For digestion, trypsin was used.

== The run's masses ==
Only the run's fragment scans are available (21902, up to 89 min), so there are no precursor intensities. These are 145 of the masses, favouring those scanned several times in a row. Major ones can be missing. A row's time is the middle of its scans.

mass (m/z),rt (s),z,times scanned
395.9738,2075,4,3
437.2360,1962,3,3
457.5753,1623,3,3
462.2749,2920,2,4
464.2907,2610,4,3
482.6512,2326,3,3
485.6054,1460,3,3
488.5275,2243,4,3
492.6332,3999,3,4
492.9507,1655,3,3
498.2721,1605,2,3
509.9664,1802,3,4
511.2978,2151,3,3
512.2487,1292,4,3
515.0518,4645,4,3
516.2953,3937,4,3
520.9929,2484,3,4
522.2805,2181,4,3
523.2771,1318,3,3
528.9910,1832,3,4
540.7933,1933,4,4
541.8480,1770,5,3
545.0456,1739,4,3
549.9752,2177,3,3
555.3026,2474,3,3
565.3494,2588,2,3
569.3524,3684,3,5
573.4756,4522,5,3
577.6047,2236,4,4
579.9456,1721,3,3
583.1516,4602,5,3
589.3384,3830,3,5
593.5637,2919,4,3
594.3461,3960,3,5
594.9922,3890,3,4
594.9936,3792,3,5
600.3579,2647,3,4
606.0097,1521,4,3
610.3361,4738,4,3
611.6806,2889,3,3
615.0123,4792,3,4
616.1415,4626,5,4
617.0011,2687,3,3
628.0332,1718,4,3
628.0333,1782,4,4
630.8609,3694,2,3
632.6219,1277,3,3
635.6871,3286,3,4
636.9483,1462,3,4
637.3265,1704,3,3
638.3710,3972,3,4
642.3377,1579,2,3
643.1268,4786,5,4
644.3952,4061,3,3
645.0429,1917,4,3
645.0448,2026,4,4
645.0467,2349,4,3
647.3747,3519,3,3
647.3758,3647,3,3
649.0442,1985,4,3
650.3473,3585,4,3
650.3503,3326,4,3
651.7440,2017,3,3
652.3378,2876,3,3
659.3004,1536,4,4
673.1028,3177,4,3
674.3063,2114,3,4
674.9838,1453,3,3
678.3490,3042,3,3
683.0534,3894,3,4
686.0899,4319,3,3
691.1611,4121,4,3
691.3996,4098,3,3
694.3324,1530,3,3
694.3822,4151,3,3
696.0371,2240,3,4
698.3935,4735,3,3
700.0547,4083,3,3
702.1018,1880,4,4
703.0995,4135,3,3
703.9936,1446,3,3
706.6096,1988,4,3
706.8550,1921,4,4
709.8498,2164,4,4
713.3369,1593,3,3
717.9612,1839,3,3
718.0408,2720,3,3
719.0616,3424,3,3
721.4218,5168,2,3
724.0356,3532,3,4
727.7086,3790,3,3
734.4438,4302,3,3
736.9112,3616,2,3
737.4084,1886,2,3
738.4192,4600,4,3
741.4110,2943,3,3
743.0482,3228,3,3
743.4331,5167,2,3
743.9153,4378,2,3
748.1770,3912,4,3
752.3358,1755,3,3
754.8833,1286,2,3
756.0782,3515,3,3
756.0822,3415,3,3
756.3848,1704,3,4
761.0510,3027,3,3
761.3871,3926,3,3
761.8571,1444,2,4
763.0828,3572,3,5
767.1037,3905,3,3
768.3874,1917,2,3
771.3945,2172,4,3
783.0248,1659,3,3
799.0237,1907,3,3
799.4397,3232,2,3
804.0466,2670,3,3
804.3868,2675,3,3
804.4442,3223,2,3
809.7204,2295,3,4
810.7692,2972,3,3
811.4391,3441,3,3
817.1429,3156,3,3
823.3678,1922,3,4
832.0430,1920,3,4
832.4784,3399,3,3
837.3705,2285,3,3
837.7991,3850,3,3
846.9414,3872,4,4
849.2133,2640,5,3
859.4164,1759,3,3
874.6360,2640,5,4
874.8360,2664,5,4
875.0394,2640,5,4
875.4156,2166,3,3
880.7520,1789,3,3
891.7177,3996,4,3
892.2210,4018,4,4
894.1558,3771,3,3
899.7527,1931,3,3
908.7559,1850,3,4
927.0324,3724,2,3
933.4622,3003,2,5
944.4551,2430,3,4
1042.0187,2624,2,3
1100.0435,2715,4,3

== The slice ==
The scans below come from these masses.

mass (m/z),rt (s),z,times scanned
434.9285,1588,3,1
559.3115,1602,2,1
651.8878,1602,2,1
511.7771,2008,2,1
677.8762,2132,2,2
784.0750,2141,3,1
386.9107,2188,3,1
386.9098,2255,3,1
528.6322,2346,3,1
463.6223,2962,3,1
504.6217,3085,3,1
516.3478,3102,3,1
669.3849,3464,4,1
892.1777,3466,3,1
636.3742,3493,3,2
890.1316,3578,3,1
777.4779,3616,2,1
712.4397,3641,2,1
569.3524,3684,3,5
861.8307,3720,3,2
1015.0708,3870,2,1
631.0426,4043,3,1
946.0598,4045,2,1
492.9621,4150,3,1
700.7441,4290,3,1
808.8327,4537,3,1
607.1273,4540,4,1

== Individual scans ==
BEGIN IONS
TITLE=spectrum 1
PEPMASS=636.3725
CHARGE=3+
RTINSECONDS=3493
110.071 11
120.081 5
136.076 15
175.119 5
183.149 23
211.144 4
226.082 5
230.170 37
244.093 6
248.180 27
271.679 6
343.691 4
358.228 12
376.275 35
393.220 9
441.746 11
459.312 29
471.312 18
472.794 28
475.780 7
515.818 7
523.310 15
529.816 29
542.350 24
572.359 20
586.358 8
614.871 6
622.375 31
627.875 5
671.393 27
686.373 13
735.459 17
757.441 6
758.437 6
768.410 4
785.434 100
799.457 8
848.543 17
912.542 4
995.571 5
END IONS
Peak labels: y1 +K[+229.1629] at 376.275; y2 +M[+15.9949] at 523.310; y3 +Y at 686.373; y3 2+ at 343.691; y4 +L at 799.457; y5 +L at 912.542; b1 +[+229.1629]-Q at 358.228; b2 +I at 471.312; b3 +A at 542.350; b4 +E at 671.393; b5 +N at 785.434; b7 +PI at 995.571; y2-CH4SO at 459.312; y3-CH4SO at 622.375; y4-CH4SO at 735.459; y5-CH4SO at 848.543; b5-NH3 at 768.410; a5 at 757.441; int PI-CO at 183.149; int PI at 211.144; int EN-H2O at 226.082; int EN at 244.093; imm(Y) at 136.076; whole tag at 230.170
ID: [+229.1629]-QIAENPILLYM[+15.9949]K[+229.1629]
Estimated probability: 99%

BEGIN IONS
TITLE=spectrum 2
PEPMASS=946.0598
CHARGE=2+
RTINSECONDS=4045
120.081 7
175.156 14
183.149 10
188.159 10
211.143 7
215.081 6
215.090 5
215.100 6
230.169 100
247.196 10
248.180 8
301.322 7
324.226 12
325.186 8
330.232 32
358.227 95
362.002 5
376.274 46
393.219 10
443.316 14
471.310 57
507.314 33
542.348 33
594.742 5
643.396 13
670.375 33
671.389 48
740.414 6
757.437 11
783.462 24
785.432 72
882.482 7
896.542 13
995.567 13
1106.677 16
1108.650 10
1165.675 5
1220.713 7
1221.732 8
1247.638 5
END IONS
Relative to scan 1, the neutral mass is about 15.99 Da lighter. Shared peaks include scan 1's b1, b2, b3, b4, b5, b7 and y1. Moved by the same mass: that scan's y2 to 507.314, y3 to 670.375, y4 to 783.462, y5 to 896.542.
Peak labels: y1 +K[+229.1629] at 376.274; y2 +M at 507.314; y3 +Y at 670.375; y4 +L at 783.462; y5 +L at 896.542; y7 +PI at 1106.677; y8 +N at 1220.713; b1 +[+229.1629]-Q at 358.227; b2 +I at 471.310; b3 +A at 542.348; b4 +E at 671.389; b5 +N at 785.432; b6 +P at 882.482; b7 +I at 995.567; b8 +L at 1108.650; b9 +L at 1221.732; a1 at 330.232; a2 at 443.316; a4 at 643.396; a5 at 757.437; int PI-CO at 183.149; int PI at 211.143; int PIL at 324.226; int NPI at 325.186; whole tag at 230.169
ID: [+229.1629]-QIAENPILLYMK[+229.1629]
Estimated probability: 99%

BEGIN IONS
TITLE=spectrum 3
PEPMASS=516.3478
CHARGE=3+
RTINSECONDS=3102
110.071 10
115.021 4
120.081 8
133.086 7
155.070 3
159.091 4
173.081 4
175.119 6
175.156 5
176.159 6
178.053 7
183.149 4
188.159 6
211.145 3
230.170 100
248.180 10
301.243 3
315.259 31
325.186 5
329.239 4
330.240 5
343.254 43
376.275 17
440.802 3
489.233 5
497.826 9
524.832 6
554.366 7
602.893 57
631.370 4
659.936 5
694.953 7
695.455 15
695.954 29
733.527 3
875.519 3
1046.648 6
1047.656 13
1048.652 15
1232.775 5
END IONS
Peak labels: y1 +K[+229.1629] at 376.275; y2 +K[+229.1629] at 733.527; y3 2+ +F at 440.802; y4 2+ +N at 497.826; y5 2+ +L at 554.366; y6 2+ +P at 602.893; b1 +[+229.1629]-L at 343.254; a1 at 315.259; int PLN at 325.186; imm(F) at 120.081; whole tag at 230.170
ID: [+229.1629]-LPLNFK[+229.1629]K[+229.1629]
Estimated probability: 99%

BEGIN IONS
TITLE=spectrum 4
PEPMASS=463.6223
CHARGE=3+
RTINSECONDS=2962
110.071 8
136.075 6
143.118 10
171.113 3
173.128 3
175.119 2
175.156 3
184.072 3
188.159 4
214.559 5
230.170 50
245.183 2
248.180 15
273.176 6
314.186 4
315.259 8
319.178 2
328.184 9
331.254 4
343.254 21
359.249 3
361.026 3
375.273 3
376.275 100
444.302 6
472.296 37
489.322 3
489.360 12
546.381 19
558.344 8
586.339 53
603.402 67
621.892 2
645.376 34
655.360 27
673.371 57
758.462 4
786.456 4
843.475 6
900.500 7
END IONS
Peak labels: y1 +K[+229.1629] at 376.275; y2 +I at 489.360; y2 2+ at 245.183; y3 +G at 546.381; y4 +G at 603.402; b1 +[+229.1629]-L at 343.254; b2 +E at 472.296; b3 +N at 586.339; b4 +S at 673.371; b5 +L at 786.456; b6 +G at 843.475; b7 +G at 900.500; y1-NH3 at 359.249; b4-H2O at 655.360; a1 at 315.259; a2 at 444.302; a3 at 558.344; a4 at 645.376; a5 at 758.462; int LG-CO at 143.118; int LG at 171.113; whole tag at 230.170
ID: [+229.1629]-LENSLGGIK[+229.1629]
Estimated probability: 99%

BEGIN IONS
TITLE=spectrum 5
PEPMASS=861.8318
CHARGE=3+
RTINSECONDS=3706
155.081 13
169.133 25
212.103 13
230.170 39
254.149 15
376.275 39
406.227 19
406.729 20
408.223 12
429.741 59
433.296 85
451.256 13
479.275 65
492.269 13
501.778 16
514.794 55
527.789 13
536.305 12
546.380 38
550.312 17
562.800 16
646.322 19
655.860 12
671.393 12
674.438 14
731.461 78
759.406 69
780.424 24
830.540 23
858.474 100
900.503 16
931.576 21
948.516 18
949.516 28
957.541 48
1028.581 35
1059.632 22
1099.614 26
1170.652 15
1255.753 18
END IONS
Peak labels: y1 +K[+229.1629] at 376.275; y2 +G at 433.296; y3 +I at 546.380; y4 +Q at 674.438; y5 +G at 731.461; y7 +TV at 931.576; y9 +GA at 1059.632; y11 +PV at 1255.753; b4 at 646.322; b5 +L at 759.406; b6 +V at 858.474; b7 +V at 957.541; b8 +A at 1028.581; b9 +A at 1099.614; b10 +A at 1170.652; int GP at 155.081; int GPV at 254.149; whole tag at 230.170
ID: [+229.1629]-EGETLVVAAATGPVGATVGQIGK[+229.1629]
Estimated probability: 99%

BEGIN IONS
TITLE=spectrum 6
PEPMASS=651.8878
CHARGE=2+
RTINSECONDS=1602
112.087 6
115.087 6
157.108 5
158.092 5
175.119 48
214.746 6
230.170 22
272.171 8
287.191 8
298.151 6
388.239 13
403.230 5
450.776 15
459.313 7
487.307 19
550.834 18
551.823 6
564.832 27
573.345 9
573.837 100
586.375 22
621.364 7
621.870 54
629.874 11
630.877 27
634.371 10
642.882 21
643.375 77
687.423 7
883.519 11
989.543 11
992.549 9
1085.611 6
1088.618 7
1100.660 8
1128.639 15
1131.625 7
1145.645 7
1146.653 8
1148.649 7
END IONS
Peak labels: y1 +R at 175.119; y3 +VE at 403.230; b1 +[+229.1629]-G at 287.191; b2 +T at 388.239; b3 +V at 487.307; b4 +V at 586.375; b5 +T at 687.423; b7 2+ +GR at 450.776; b9 2+ +VE at 564.832; y1-H2O at 157.108; y1-NH3 at 158.092; b7-NH3 at 883.519; a3 at 459.313; prec-H2O 2+ at 642.882; prec-NH3 2+ at 643.375; imm(R-NH3) at 112.087; whole tag at 230.170
ID: [+229.1629]-GTVVTGRVER
Estimated probability: 99%

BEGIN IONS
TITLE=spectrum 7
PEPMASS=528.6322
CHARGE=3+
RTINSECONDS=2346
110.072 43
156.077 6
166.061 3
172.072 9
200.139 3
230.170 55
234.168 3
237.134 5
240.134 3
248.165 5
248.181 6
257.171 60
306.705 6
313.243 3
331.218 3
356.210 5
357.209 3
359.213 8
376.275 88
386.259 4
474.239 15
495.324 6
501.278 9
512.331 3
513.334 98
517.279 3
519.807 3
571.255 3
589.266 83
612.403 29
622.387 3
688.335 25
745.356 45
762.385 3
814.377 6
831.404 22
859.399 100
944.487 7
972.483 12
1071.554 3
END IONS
Peak labels: y1 +K[+229.1629] at 376.275; y2 +H at 513.334; y2 2+ at 257.171; y3 +V at 612.403; y3 2+ at 306.705; b1 +[+229.1629]-E at 359.213; b2 +D at 474.239; b3 +D at 589.266; b4 +V at 688.335; b5 +G at 745.356; b6 +N at 859.399; b7 +I at 972.483; b8 +V at 1071.554; y2-H2O at 495.324; b3-H2O at 571.255; a1 at 331.218; a6 at 831.404; a7 at 944.487; int GN at 172.072; int VH at 237.134; imm(H) at 110.072; whole tag at 230.170
ID: [+229.1629]-EDDVGNIVHK[+229.1629]
Estimated probability: 99%

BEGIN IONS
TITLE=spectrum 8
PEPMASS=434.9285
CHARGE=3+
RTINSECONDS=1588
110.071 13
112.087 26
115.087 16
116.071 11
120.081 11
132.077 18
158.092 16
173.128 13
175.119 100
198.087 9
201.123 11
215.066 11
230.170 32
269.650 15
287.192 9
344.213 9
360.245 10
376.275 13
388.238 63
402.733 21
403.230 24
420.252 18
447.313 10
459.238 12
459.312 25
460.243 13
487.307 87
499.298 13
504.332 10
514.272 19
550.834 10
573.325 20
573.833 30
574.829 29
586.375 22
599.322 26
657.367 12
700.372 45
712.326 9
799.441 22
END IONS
The same neutral mass as scan 6, at another charge and at about the same time. Shared peaks include that scan's b1, b2, b3, b4, y1 and y3.
Peak labels: y1 +R at 175.119; y3 +VE at 403.230; b1 +[+229.1629]-G at 287.192; b2 +T at 388.238; b3 +V at 487.307; b4 +V at 586.375; y1-NH3 at 158.092; y5-NH3 at 599.322; y6-NH3 at 700.372; y7-NH3 at 799.441; a2 at 360.245; a3 at 459.312; int TV-CO at 173.128; int TV at 201.123; imm(R-NH3) at 112.087; whole tag at 230.170
ID: [+229.1629]-GTVVTGRVER
Estimated probability: 99%

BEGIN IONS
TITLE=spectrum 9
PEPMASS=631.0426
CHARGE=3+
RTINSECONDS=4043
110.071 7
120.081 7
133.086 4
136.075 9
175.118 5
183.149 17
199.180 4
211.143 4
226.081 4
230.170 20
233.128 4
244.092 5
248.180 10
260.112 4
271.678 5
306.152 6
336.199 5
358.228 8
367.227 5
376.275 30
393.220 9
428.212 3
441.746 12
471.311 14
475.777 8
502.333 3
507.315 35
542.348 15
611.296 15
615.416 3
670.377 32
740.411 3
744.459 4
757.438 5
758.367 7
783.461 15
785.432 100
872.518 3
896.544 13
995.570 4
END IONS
Same neutral mass as scan 2, at another charge and at about the same time. Shared peaks include scan 2's b3, b5, b7, y1, y2, y3, y4 and y5.
Peak labels: y1 +K[+229.1629] at 376.275; y2 +M at 507.315; y3 +Y at 670.377; y4 +L at 783.461; y5 +L at 896.544; b1 +[+229.1629]-Q at 358.228; b2 +I at 471.311; b3 +A at 542.348; b5 +EN at 785.432; b7 +PI at 995.570; a5 at 757.438; int PI-CO at 183.149; int PI at 211.143; int EN-H2O at 226.081; int EN at 244.092; int IAEN at 428.212; imm(Y) at 136.075; whole tag at 230.170
ID: [+229.1629]-QIAENPILLYMK[+229.1629]
Estimated probability: 99%

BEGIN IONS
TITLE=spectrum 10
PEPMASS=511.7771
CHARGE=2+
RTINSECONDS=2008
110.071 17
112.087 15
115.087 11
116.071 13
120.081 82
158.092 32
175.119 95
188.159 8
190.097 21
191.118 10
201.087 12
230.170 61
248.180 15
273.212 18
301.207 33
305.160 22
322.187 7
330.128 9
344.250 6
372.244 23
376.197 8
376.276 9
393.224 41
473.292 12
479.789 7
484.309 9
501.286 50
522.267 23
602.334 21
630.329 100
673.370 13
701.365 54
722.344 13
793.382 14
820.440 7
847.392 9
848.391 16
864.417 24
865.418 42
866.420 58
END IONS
Peak labels: y1 +R at 175.119; y2 +F at 322.187; y3 +A at 393.224; y4 +E at 522.267; y6 +AE at 722.344; b1 +[+229.1629]-A at 301.207; b2 +A at 372.244; b3 +E at 501.286; b4 +E at 630.329; b5 +A at 701.365; y1-NH3 at 158.092; y2-NH3 at 305.160; y3-NH3 at 376.197; a1 at 273.212; a2 at 344.250; a3 at 473.292; a4 at 602.334; a5 at 673.370; int AE at 201.087; int AEE at 330.128; imm(R-NH3) at 112.087; imm(F) at 120.081; whole tag at 230.170
ID: [+229.1629]-AAEEAFR
Estimated probability: 99%

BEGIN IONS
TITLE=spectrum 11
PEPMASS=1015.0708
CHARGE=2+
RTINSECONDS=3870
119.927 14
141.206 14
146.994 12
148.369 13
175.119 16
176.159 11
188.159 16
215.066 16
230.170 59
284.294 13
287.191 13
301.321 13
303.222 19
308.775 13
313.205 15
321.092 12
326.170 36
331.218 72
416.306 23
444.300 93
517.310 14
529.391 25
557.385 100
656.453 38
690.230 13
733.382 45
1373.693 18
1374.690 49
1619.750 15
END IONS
Peak labels: y1 +R at 175.119; y4 +LTQ at 517.310; y6 +SE at 733.382; y12 at 1373.693; b1 +[+229.1629]-T at 331.218; b2 +I at 444.300; b3 +L at 557.385; b4 +V at 656.453; a1 at 303.222; a2 at 416.306; a3 at 529.391; int PID at 326.170; whole tag at 230.170
ID: [+229.1629]-TILVPIDISDSELTQR
Estimated probability: 90%

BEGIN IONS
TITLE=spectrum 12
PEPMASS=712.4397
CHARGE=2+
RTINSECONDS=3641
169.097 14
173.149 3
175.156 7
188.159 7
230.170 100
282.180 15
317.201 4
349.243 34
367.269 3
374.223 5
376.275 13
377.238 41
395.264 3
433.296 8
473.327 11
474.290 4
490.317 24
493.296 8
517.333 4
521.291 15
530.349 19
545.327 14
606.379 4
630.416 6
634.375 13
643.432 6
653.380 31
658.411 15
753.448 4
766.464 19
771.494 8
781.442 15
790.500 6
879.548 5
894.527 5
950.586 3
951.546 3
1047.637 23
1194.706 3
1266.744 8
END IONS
Peak labels: y1 +K[+229.1629] at 376.275; y2 +G at 433.296; y3 +G at 490.317; y4 +Y at 653.380; y5 +I at 766.464; y6 +I at 879.548; y7 +A at 950.586; y8 +P at 1047.637; b1 +[+229.1629]-F at 377.238; b2 +P at 474.290; b3 +A at 545.327; b4 +I at 658.411; b5 +I at 771.494; a1 at 349.243; a3 at 517.333; a4 at 630.416; int PA at 169.097; int PAI at 282.180; int PAII at 395.264; whole tag at 230.170
ID: [+229.1629]-FPAIIYGGK[+229.1629]
Estimated probability: 99%

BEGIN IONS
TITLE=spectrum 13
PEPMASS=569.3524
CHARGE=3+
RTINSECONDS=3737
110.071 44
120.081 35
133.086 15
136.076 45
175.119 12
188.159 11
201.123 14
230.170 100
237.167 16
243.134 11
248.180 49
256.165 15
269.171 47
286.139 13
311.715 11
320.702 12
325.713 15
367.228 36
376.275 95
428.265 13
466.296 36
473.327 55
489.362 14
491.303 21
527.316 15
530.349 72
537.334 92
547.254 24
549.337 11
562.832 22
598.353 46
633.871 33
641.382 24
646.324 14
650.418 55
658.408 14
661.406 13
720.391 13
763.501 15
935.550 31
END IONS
Peak labels: y1 +K[+229.1629] at 376.275; y2 +P at 473.327; y2 2+ at 237.167; y3 +G at 530.349; y4 +Q at 658.408; b1 +[+229.1629]-H at 367.228; b2 +V at 466.296; b3 +A at 537.334; b3 2+ at 269.171; b4 +I at 650.418; b4 2+ at 325.713; b5 +L at 763.501; b7 +GD at 935.550; y4-NH3 at 641.382; y11-H2O 2+ at 661.406; int LGD at 286.139; imm(H) at 110.071; whole tag at 230.170
ID: [+229.1629]-HVAILGDLQGPK[+229.1629]
Estimated probability: 99%

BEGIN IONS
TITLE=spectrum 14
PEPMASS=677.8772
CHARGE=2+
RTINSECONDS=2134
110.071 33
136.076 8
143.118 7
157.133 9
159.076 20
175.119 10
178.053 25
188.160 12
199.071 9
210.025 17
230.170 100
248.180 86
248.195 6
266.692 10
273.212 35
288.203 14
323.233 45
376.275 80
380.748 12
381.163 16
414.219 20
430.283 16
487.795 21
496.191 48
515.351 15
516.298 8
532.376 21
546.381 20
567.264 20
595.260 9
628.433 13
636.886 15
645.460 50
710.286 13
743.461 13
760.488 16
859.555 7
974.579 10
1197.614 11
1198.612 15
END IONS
Peak labels: -
ID: not identified

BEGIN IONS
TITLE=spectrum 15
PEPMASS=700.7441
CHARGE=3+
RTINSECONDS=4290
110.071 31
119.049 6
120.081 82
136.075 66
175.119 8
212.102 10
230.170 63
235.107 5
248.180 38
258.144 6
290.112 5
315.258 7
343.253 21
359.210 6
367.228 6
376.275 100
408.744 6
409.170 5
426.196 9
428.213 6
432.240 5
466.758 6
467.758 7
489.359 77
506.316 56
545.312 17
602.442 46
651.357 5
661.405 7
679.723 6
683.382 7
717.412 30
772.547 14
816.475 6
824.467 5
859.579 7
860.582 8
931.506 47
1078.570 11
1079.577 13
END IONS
Peak labels: y1 +K[+229.1629] at 376.275; y2 +L at 489.359; y3 +I at 602.442; y5 +GI at 772.547; y6 +S at 859.579; b1 +[+229.1629]-L at 343.253; b2 +Y at 506.316; b4 +PN at 717.412; b5 +V at 816.475; b6 +D at 931.506; b7 +F at 1078.570; a1 at 315.258; int PN at 212.102; int SGI at 258.144; int PNVD at 426.196; imm(F) at 120.081; imm(Y) at 136.075; whole tag at 230.170; y6 isotope at 860.582; b7 isotope at 1079.577
ID: [+229.1629]-LYPNVDFYSGIILK[+229.1629]
Estimated probability: 99%

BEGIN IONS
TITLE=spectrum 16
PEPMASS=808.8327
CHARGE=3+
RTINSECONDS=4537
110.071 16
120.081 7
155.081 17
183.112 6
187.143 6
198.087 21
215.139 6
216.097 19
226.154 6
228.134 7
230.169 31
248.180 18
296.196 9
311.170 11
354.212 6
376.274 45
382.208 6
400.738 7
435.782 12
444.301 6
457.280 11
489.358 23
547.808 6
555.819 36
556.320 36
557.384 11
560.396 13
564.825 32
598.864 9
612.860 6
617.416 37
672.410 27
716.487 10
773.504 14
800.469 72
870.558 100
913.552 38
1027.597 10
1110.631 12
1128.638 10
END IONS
Peak labels: y1 +K[+229.1629] at 376.274; y2 +L at 489.358; y3 +A at 560.396; y4 +G at 617.416; y5 +V at 716.487; y6 +G at 773.504; y7 +P at 870.558; y7 2+ at 435.782; b2 +[+229.1629]-LT at 444.301; b3 +L at 557.384; b4 +D at 672.410; b5 +Q at 800.469; b6 +I at 913.552; b7 +N at 1027.597; b8 +T at 1128.638; b8-H2O at 1110.631; int PG at 155.081; int TL-CO at 187.143; int NT-H2O at 198.087; int TL at 215.139; int NT at 216.097; int IN at 228.134; int PGVG at 311.170; int PGVGA at 382.208; whole tag at 230.169
ID: [+229.1629]-LTLDQINTLVTLPGVGALK[+229.1629]
Estimated probability: 99%

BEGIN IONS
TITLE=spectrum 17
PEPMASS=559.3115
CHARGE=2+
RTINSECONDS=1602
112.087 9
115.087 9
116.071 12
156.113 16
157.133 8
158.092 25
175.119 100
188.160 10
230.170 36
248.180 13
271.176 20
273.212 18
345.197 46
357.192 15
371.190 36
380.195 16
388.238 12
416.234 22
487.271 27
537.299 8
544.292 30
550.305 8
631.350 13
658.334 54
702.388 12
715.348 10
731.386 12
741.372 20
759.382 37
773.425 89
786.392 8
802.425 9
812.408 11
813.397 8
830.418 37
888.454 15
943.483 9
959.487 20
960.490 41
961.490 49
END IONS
Peak labels: y1 +R at 175.119; y6 at 631.350; y7 +A at 702.388; y8 +A at 773.425; b1 +[+229.1629]-D at 345.197; b2 +A at 416.234; b3 +A at 487.271; b4 +G at 544.292; b5 +N at 658.334; b6 +T at 759.382; b7 +A at 830.418; y1-NH3 at 158.092; y2-NH3 at 271.176; b6-H2O at 741.372; b7-H2O at 812.408; b7-NH3 at 813.397; a2 at 388.238; a6 at 731.386; a7 at 802.425; prec-H2O 2+ at 550.305; imm(R-NH3) at 112.087; whole tag at 230.170
ID: [+229.1629]-DAAGNTALR
Estimated probability: 99%

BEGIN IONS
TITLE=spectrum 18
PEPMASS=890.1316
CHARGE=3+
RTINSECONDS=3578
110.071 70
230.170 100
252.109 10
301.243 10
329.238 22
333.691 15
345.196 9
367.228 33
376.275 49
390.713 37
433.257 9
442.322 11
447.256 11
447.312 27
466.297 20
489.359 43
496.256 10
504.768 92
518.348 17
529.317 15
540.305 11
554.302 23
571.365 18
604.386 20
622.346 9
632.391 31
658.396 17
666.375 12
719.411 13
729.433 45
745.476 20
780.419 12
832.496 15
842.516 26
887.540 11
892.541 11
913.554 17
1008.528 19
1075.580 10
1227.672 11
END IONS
Peak labels: y1 +K[+229.1629] at 376.275; y2 +L at 489.359; y3 +D at 604.386; y4 +D at 719.411; y5 +I at 832.496; y8 +GAD at 1075.580; b1 +[+229.1629]-V at 329.238; b2 +L at 442.322; b3 +E at 571.365; b4 +S at 658.396; b5 +A at 729.433; b6 +I at 842.516; b7 +A at 913.554; b10 +NAE at 1227.672; a1 at 301.243; int HN at 252.109; imm(H) at 110.071; whole tag at 230.170
ID: [+229.1629]-VLESAIANAEHNDGADIDDLK[+229.1629]
Estimated probability: 99%
Likely interfering peptide: [+229.1629]-LGEHNIDVLEGNEQFINAAK[+229.1629] [z=3] - y2 at 447.312; y3 at 518.348; b3 at 529.317; y4 at 632.391; b4 at 666.375; y5 at 745.476; b5 at 780.419; y6 at 892.541; b7 at 1008.528

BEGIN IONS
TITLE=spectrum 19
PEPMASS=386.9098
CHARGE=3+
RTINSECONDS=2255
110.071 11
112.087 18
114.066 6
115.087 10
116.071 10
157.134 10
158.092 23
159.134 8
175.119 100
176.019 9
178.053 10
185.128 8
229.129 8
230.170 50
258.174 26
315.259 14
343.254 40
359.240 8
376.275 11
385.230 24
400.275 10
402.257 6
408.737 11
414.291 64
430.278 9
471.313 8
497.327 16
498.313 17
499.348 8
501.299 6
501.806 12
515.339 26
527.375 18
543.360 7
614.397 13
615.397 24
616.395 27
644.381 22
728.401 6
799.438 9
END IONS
Peak labels: y1 +R at 175.119; y3 +AR at 402.257; y4 2+ +L at 258.174; y7 2+ +ATE at 408.737; b1 +[+229.1629]-L at 343.254; b2 +A at 414.291; b3 +T at 515.339; b4 +E at 644.381; y1-NH3 at 158.092; y3-NH3 at 385.230; y4-NH3 at 498.313; y6-NH3 at 728.401; y7-NH3 at 799.438; b3-H2O at 497.327; a1 at 315.259; int LA-CO at 157.134; int LA at 185.128; imm(R-NH3) at 112.087; whole tag at 230.170
ID: [+229.1629]-LATELARR
Estimated probability: 99%

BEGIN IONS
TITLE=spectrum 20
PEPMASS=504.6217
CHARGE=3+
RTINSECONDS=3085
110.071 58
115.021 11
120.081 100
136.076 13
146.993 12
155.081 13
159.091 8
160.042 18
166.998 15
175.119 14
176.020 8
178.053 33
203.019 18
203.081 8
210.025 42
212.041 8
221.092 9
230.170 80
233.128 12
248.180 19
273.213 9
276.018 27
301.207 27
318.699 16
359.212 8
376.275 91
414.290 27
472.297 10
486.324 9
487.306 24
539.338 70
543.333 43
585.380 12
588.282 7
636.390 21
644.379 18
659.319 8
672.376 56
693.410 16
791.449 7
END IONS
Peak labels: y1 +K[+229.1629] at 376.275; y2 +Y at 539.338; y3 +P at 636.390; y3 2+ at 318.699; y4 +G at 693.410; b1 +[+229.1629]-A at 301.207; b2 +I at 414.290; b3 +E at 543.333; b4 +E at 672.376; a1 at 273.213; a4 at 644.379; int GP at 155.081; imm(F) at 120.081; imm(Y) at 136.076; whole tag at 230.170
ID: [+229.1629]-AIEEFGPYK[+229.1629]
Estimated probability: 99%

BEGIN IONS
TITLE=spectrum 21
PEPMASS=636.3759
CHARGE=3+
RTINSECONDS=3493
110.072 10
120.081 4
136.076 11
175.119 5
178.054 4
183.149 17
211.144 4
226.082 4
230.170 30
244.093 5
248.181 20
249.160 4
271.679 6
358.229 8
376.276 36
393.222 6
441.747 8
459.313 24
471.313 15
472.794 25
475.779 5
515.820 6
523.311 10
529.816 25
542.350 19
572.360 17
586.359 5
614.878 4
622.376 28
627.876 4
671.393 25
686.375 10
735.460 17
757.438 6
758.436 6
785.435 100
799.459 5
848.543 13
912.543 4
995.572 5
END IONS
Same precursor as scan 1 and at about the same time. The peaks in common include that scan's b4, b5, b7, y1, y2, y3, y4 and y5.
Peak labels: y1 +K[+229.1629] at 376.276; y2 +M[+15.9949] at 523.311; y3 +Y at 686.375; y4 +L at 799.459; y5 +L at 912.543; b1 +[+229.1629]-Q at 358.229; b2 +I at 471.313; b3 +A at 542.350; b4 +E at 671.393; b5 +N at 785.435; b7 +PI at 995.572; y2-CH4SO at 459.313; y3-CH4SO at 622.376; y4-CH4SO at 735.460; y5-CH4SO at 848.543; a5 at 757.438; int PI-CO at 183.149; int PI at 211.144; int EN-H2O at 226.082; int EN at 244.093; imm(Y) at 136.076; whole tag at 230.170
ID: [+229.1629]-QIAENPILLYM[+15.9949]K[+229.1629]
Estimated probability: 99%

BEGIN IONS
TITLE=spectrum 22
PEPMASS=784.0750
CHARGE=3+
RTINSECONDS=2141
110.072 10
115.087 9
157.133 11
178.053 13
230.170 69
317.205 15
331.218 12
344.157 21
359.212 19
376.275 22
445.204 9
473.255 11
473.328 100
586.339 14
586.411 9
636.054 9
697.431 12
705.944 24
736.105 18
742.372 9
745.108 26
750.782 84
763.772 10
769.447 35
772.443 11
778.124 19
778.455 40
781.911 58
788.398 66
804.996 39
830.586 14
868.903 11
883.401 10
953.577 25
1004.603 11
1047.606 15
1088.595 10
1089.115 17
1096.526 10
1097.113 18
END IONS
Peak labels: y1 +K[+229.1629] at 376.275; y2 +P at 473.328; y3 +L at 586.411; y12 2+ at 781.911; b1 +[+229.1629]-E at 359.212; b2 +N at 473.255; b3 +L at 586.339; b5 +SD at 788.398; a1 at 331.218; int ASGQ at 344.157; whole tag at 230.170
ID: [+229.1629]-ENLSDERASGQSC[+57.0215]TLPK[+229.1629]
Estimated probability: 90%

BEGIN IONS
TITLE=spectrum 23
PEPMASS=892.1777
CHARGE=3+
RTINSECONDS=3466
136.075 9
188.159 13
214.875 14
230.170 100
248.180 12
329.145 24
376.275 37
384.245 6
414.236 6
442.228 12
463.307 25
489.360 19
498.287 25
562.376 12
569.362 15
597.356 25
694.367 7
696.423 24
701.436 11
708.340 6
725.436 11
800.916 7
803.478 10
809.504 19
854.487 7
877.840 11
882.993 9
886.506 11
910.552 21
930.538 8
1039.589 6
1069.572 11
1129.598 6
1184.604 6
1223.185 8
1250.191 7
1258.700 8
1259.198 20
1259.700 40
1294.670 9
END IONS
Peak labels: y1 +K[+229.1629] at 376.275; y2 +S at 463.307; y3 +V at 562.376; y4 +Y at 725.436; y5 +E at 854.487; y7 +SQ at 1069.572; y8 +D at 1184.604; y13 2+ at 882.993; y16 2+ +VLT at 1039.589; b2 +[+229.1629]-PG at 384.245; b3 +N at 498.287; b4 +V at 597.356; b5 +V at 696.423; b6 +L at 809.504; b7 +T at 910.552; b13 2+ at 803.478; a4 at 569.362; prec-NH3 3+ at 886.506; imm(Y) at 136.075; whole tag at 230.170
ID: [+229.1629]-PGNVVLTPTILRDSQEYVSK[+229.1629]
Estimated probability: 99%

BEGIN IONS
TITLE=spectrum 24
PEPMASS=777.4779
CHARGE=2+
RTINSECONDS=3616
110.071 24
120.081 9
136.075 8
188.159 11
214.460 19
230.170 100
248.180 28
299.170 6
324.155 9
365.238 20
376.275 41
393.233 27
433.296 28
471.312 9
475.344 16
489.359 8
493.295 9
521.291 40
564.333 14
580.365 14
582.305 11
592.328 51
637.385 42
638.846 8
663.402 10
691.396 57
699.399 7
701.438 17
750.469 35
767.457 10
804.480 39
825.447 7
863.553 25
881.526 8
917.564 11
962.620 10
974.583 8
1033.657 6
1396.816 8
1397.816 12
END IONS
Peak labels: y1 +K[+229.1629] at 376.275; y2 +G at 433.296; y3 +F at 580.365; y4 +G at 637.385; y5 +I at 750.469; y6 +I at 863.553; y7 +V at 962.620; y8 +A at 1033.657; b1 +[+229.1629]-Y at 393.233; b2 +Q at 521.291; b3 +A at 592.328; b4 +V at 691.396; b5 +I at 804.480; b6 +I at 917.564; b7 +G at 974.583; a1 at 365.238; a2 at 493.295; a3 at 564.333; a4 at 663.402; int QAV at 299.170; imm(F) at 120.081; imm(Y) at 136.075; whole tag at 230.170
ID: [+229.1629]-YQAVIIGFGK[+229.1629]
Estimated probability: 99%

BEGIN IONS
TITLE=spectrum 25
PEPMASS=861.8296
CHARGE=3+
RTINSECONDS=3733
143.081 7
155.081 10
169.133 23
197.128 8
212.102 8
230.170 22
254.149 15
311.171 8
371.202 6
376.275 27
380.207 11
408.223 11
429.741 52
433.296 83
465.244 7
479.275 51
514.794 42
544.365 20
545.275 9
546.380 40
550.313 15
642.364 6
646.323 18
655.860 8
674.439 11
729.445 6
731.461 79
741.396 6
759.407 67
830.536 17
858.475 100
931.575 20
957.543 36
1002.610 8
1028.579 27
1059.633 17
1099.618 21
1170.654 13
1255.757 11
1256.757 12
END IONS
Same precursor as scan 5 and at about the same time. Shared peaks include scan 5's y1, y2, y3, y4, y5, y7, y9 and y11.
Peak labels: y1 +K[+229.1629] at 376.275; y2 +G at 433.296; y3 +I at 546.380; y4 +Q at 674.439; y5 +G at 731.461; y7 +TV at 931.575; y8 +A at 1002.610; y9 +G at 1059.633; y11 +PV at 1255.757; b3 +[+229.1629]-EGE at 545.275; b4 +T at 646.323; b5 +L at 759.407; b6 +V at 858.475; b7 +V at 957.543; b8 +A at 1028.579; b9 +A at 1099.618; b10 +A at 1170.654; b5-H2O at 741.396; int AA at 143.081; int GP at 155.081; int PV-CO at 169.133; int PV at 197.128; int GPV at 254.149; int GPVG at 311.171; whole tag at 230.170; y11 isotope at 1256.757
ID: [+229.1629]-EGETLVVAAATGPVGATVGQIGK[+229.1629]
Estimated probability: 99%

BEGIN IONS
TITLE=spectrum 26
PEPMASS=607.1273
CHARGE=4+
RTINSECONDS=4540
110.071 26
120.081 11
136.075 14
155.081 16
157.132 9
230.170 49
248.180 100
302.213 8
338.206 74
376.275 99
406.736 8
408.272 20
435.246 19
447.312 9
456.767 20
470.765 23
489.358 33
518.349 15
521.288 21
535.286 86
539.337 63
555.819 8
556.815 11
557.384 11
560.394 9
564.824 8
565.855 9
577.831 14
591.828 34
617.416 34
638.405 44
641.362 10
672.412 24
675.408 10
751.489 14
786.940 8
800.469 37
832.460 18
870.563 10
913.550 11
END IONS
Peak labels: y1 +K[+229.1629] at 376.275; y2 +L at 489.358; y3 +A at 560.394; y4 +G at 617.416; y7 +PGV at 870.563; b3 +[+229.1629]-LTL at 557.384; b4 +D at 672.412; b5 +Q at 800.469; b6 +I at 913.550; whole tag at 230.170
ID: [+229.1629]-LTLDQINTLVTLPGVGALK[+229.1629] via the M+1 peak
Estimated probability: 99%

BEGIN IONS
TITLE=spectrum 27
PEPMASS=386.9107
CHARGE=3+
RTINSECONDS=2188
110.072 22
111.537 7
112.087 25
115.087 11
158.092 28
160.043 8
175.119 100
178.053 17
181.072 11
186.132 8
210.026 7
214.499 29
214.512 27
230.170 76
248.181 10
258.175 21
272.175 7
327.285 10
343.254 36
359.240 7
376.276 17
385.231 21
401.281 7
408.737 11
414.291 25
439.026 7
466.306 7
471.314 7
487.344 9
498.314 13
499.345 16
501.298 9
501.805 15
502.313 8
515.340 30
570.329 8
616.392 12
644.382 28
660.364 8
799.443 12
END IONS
Same precursor as scan 19. The peaks in common include that scan's b1, b2, b3, b4, y1, y4 2+ and y7 2+.
Peak labels: y1 +R at 175.119; y4 2+ +LAR at 258.175; y7 2+ +ATE at 408.737; b1 +[+229.1629]-L at 343.254; b2 +A at 414.291; b3 +T at 515.340; b4 +E at 644.382; y1-NH3 at 158.092; y3-NH3 at 385.231; y4-NH3 at 498.314; y7-NH3 at 799.443; a3 at 487.344; a4 at 616.392; imm(R-NH3) at 112.087; whole tag at 230.170
ID: [+229.1629]-LATELARR
Estimated probability: 98%

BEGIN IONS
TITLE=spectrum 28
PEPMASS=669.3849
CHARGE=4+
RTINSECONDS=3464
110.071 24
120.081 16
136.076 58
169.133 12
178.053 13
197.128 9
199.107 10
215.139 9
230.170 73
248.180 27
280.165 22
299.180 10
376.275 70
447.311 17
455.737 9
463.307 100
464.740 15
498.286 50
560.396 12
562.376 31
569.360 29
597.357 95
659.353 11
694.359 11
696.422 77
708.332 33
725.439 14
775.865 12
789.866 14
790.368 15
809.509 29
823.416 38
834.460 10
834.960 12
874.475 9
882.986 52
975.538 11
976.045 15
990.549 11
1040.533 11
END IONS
The same neutral mass as scan 23, at another charge and at about the same time. The peaks in common include scan 23's b4, b5, b6, y1, y2, y3, y4 and y13 2+.
Peak labels: y1 +K[+229.1629] at 376.275; y2 +S at 463.307; y3 +V at 562.376; y4 +Y at 725.439; y12 2+ at 834.460; y13 2+ +P at 882.986; b3 +[+229.1629]-PGN at 498.286; b4 +V at 597.357; b5 +V at 696.422; b6 +L at 809.509; b16 2+ at 975.538; y13-NH3 2+ at 874.475; a4 at 569.360; int LT-H2O at 197.128; int TP at 199.107; int LT at 215.139; imm(Y) at 136.076; whole tag at 230.170; y12 2+ isotope at 834.960; b16 2+ isotope at 976.045
ID: [+229.1629]-PGNVVLTPTILRDSQEYVSK[+229.1629]
Estimated probability: 99%

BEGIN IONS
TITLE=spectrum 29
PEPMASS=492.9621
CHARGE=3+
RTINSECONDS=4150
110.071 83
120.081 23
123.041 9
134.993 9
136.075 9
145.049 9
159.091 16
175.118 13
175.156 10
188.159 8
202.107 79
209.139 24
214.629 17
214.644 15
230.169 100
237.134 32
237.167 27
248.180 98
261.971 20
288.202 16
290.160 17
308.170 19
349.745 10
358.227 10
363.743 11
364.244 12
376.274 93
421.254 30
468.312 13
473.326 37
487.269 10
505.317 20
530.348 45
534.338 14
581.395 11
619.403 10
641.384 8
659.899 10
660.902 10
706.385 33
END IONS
Compared with scan 13, this peptide measures about 229.17 Da lighter. The peaks in common include scan 13's y1, y2, y2 2+ and y3. Shifted by that mass: that scan's b3 to 308.170, b4 to 421.254, b5 to 534.338, b7 to 706.385.
Peak labels: y1 +K[+229.1629] at 376.274; y2 +P at 473.326; y2 2+ at 237.167; y3 +G at 530.348; b2 +HV at 237.134; b3 +A at 308.170; b4 +I at 421.254; b5 +L at 534.338; b7 +GD at 706.385; y4-NH3 at 641.384; b3-H2O at 290.160; a2 at 209.139; imm(H) at 110.071; whole tag at 230.169
ID: HVAILGDLQGPK[+229.1629]
Estimated probability: 99%

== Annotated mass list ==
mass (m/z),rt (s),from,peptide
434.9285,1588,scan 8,[+229.1629]-GTVVTGRVER
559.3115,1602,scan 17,[+229.1629]-DAAGNTALR
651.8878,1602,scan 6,[+229.1629]-GTVVTGRVER
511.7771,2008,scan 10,[+229.1629]-AAEEAFR
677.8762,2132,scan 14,unlabelled
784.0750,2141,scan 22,[+229.1629]-ENLSDERASGQSC[+57.0215]TLPK[+229.1629]
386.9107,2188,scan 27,[+229.1629]-LATELARR
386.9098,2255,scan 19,[+229.1629]-LATELARR
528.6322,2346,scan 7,[+229.1629]-EDDVGNIVHK[+229.1629]
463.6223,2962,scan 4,[+229.1629]-LENSLGGIK[+229.1629]
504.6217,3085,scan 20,[+229.1629]-AIEEFGPYK[+229.1629]
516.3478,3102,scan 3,[+229.1629]-LPLNFK[+229.1629]K[+229.1629]
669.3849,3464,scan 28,[+229.1629]-PGNVVLTPTILRDSQEYVSK[+229.1629]
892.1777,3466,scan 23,[+229.1629]-PGNVVLTPTILRDSQEYVSK[+229.1629]
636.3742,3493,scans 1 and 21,[+229.1629]-QIAENPILLYM[+15.9949]K[+229.1629]
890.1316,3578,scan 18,[+229.1629]-VLESAIANAEHNDGADIDDLK[+229.1629]
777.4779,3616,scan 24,[+229.1629]-YQAVIIGFGK[+229.1629]
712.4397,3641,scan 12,[+229.1629]-FPAIIYGGK[+229.1629]
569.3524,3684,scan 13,[+229.1629]-HVAILGDLQGPK[+229.1629]
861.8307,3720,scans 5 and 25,[+229.1629]-EGETLVVAAATGPVGATVGQIGK[+229.1629]
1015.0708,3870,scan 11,[+229.1629]-TILVPIDISDSELTQR
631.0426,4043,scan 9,[+229.1629]-QIAENPILLYMK[+229.1629]
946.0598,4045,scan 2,[+229.1629]-QIAENPILLYMK[+229.1629]
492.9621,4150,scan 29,HVAILGDLQGPK[+229.1629]
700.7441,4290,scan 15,[+229.1629]-LYPNVDFYSGIILK[+229.1629]
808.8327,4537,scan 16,[+229.1629]-LTLDQINTLVTLPGVGALK[+229.1629]
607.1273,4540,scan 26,[+229.1629]-LTLDQINTLVTLPGVGALK[+229.1629] via the M+1 peak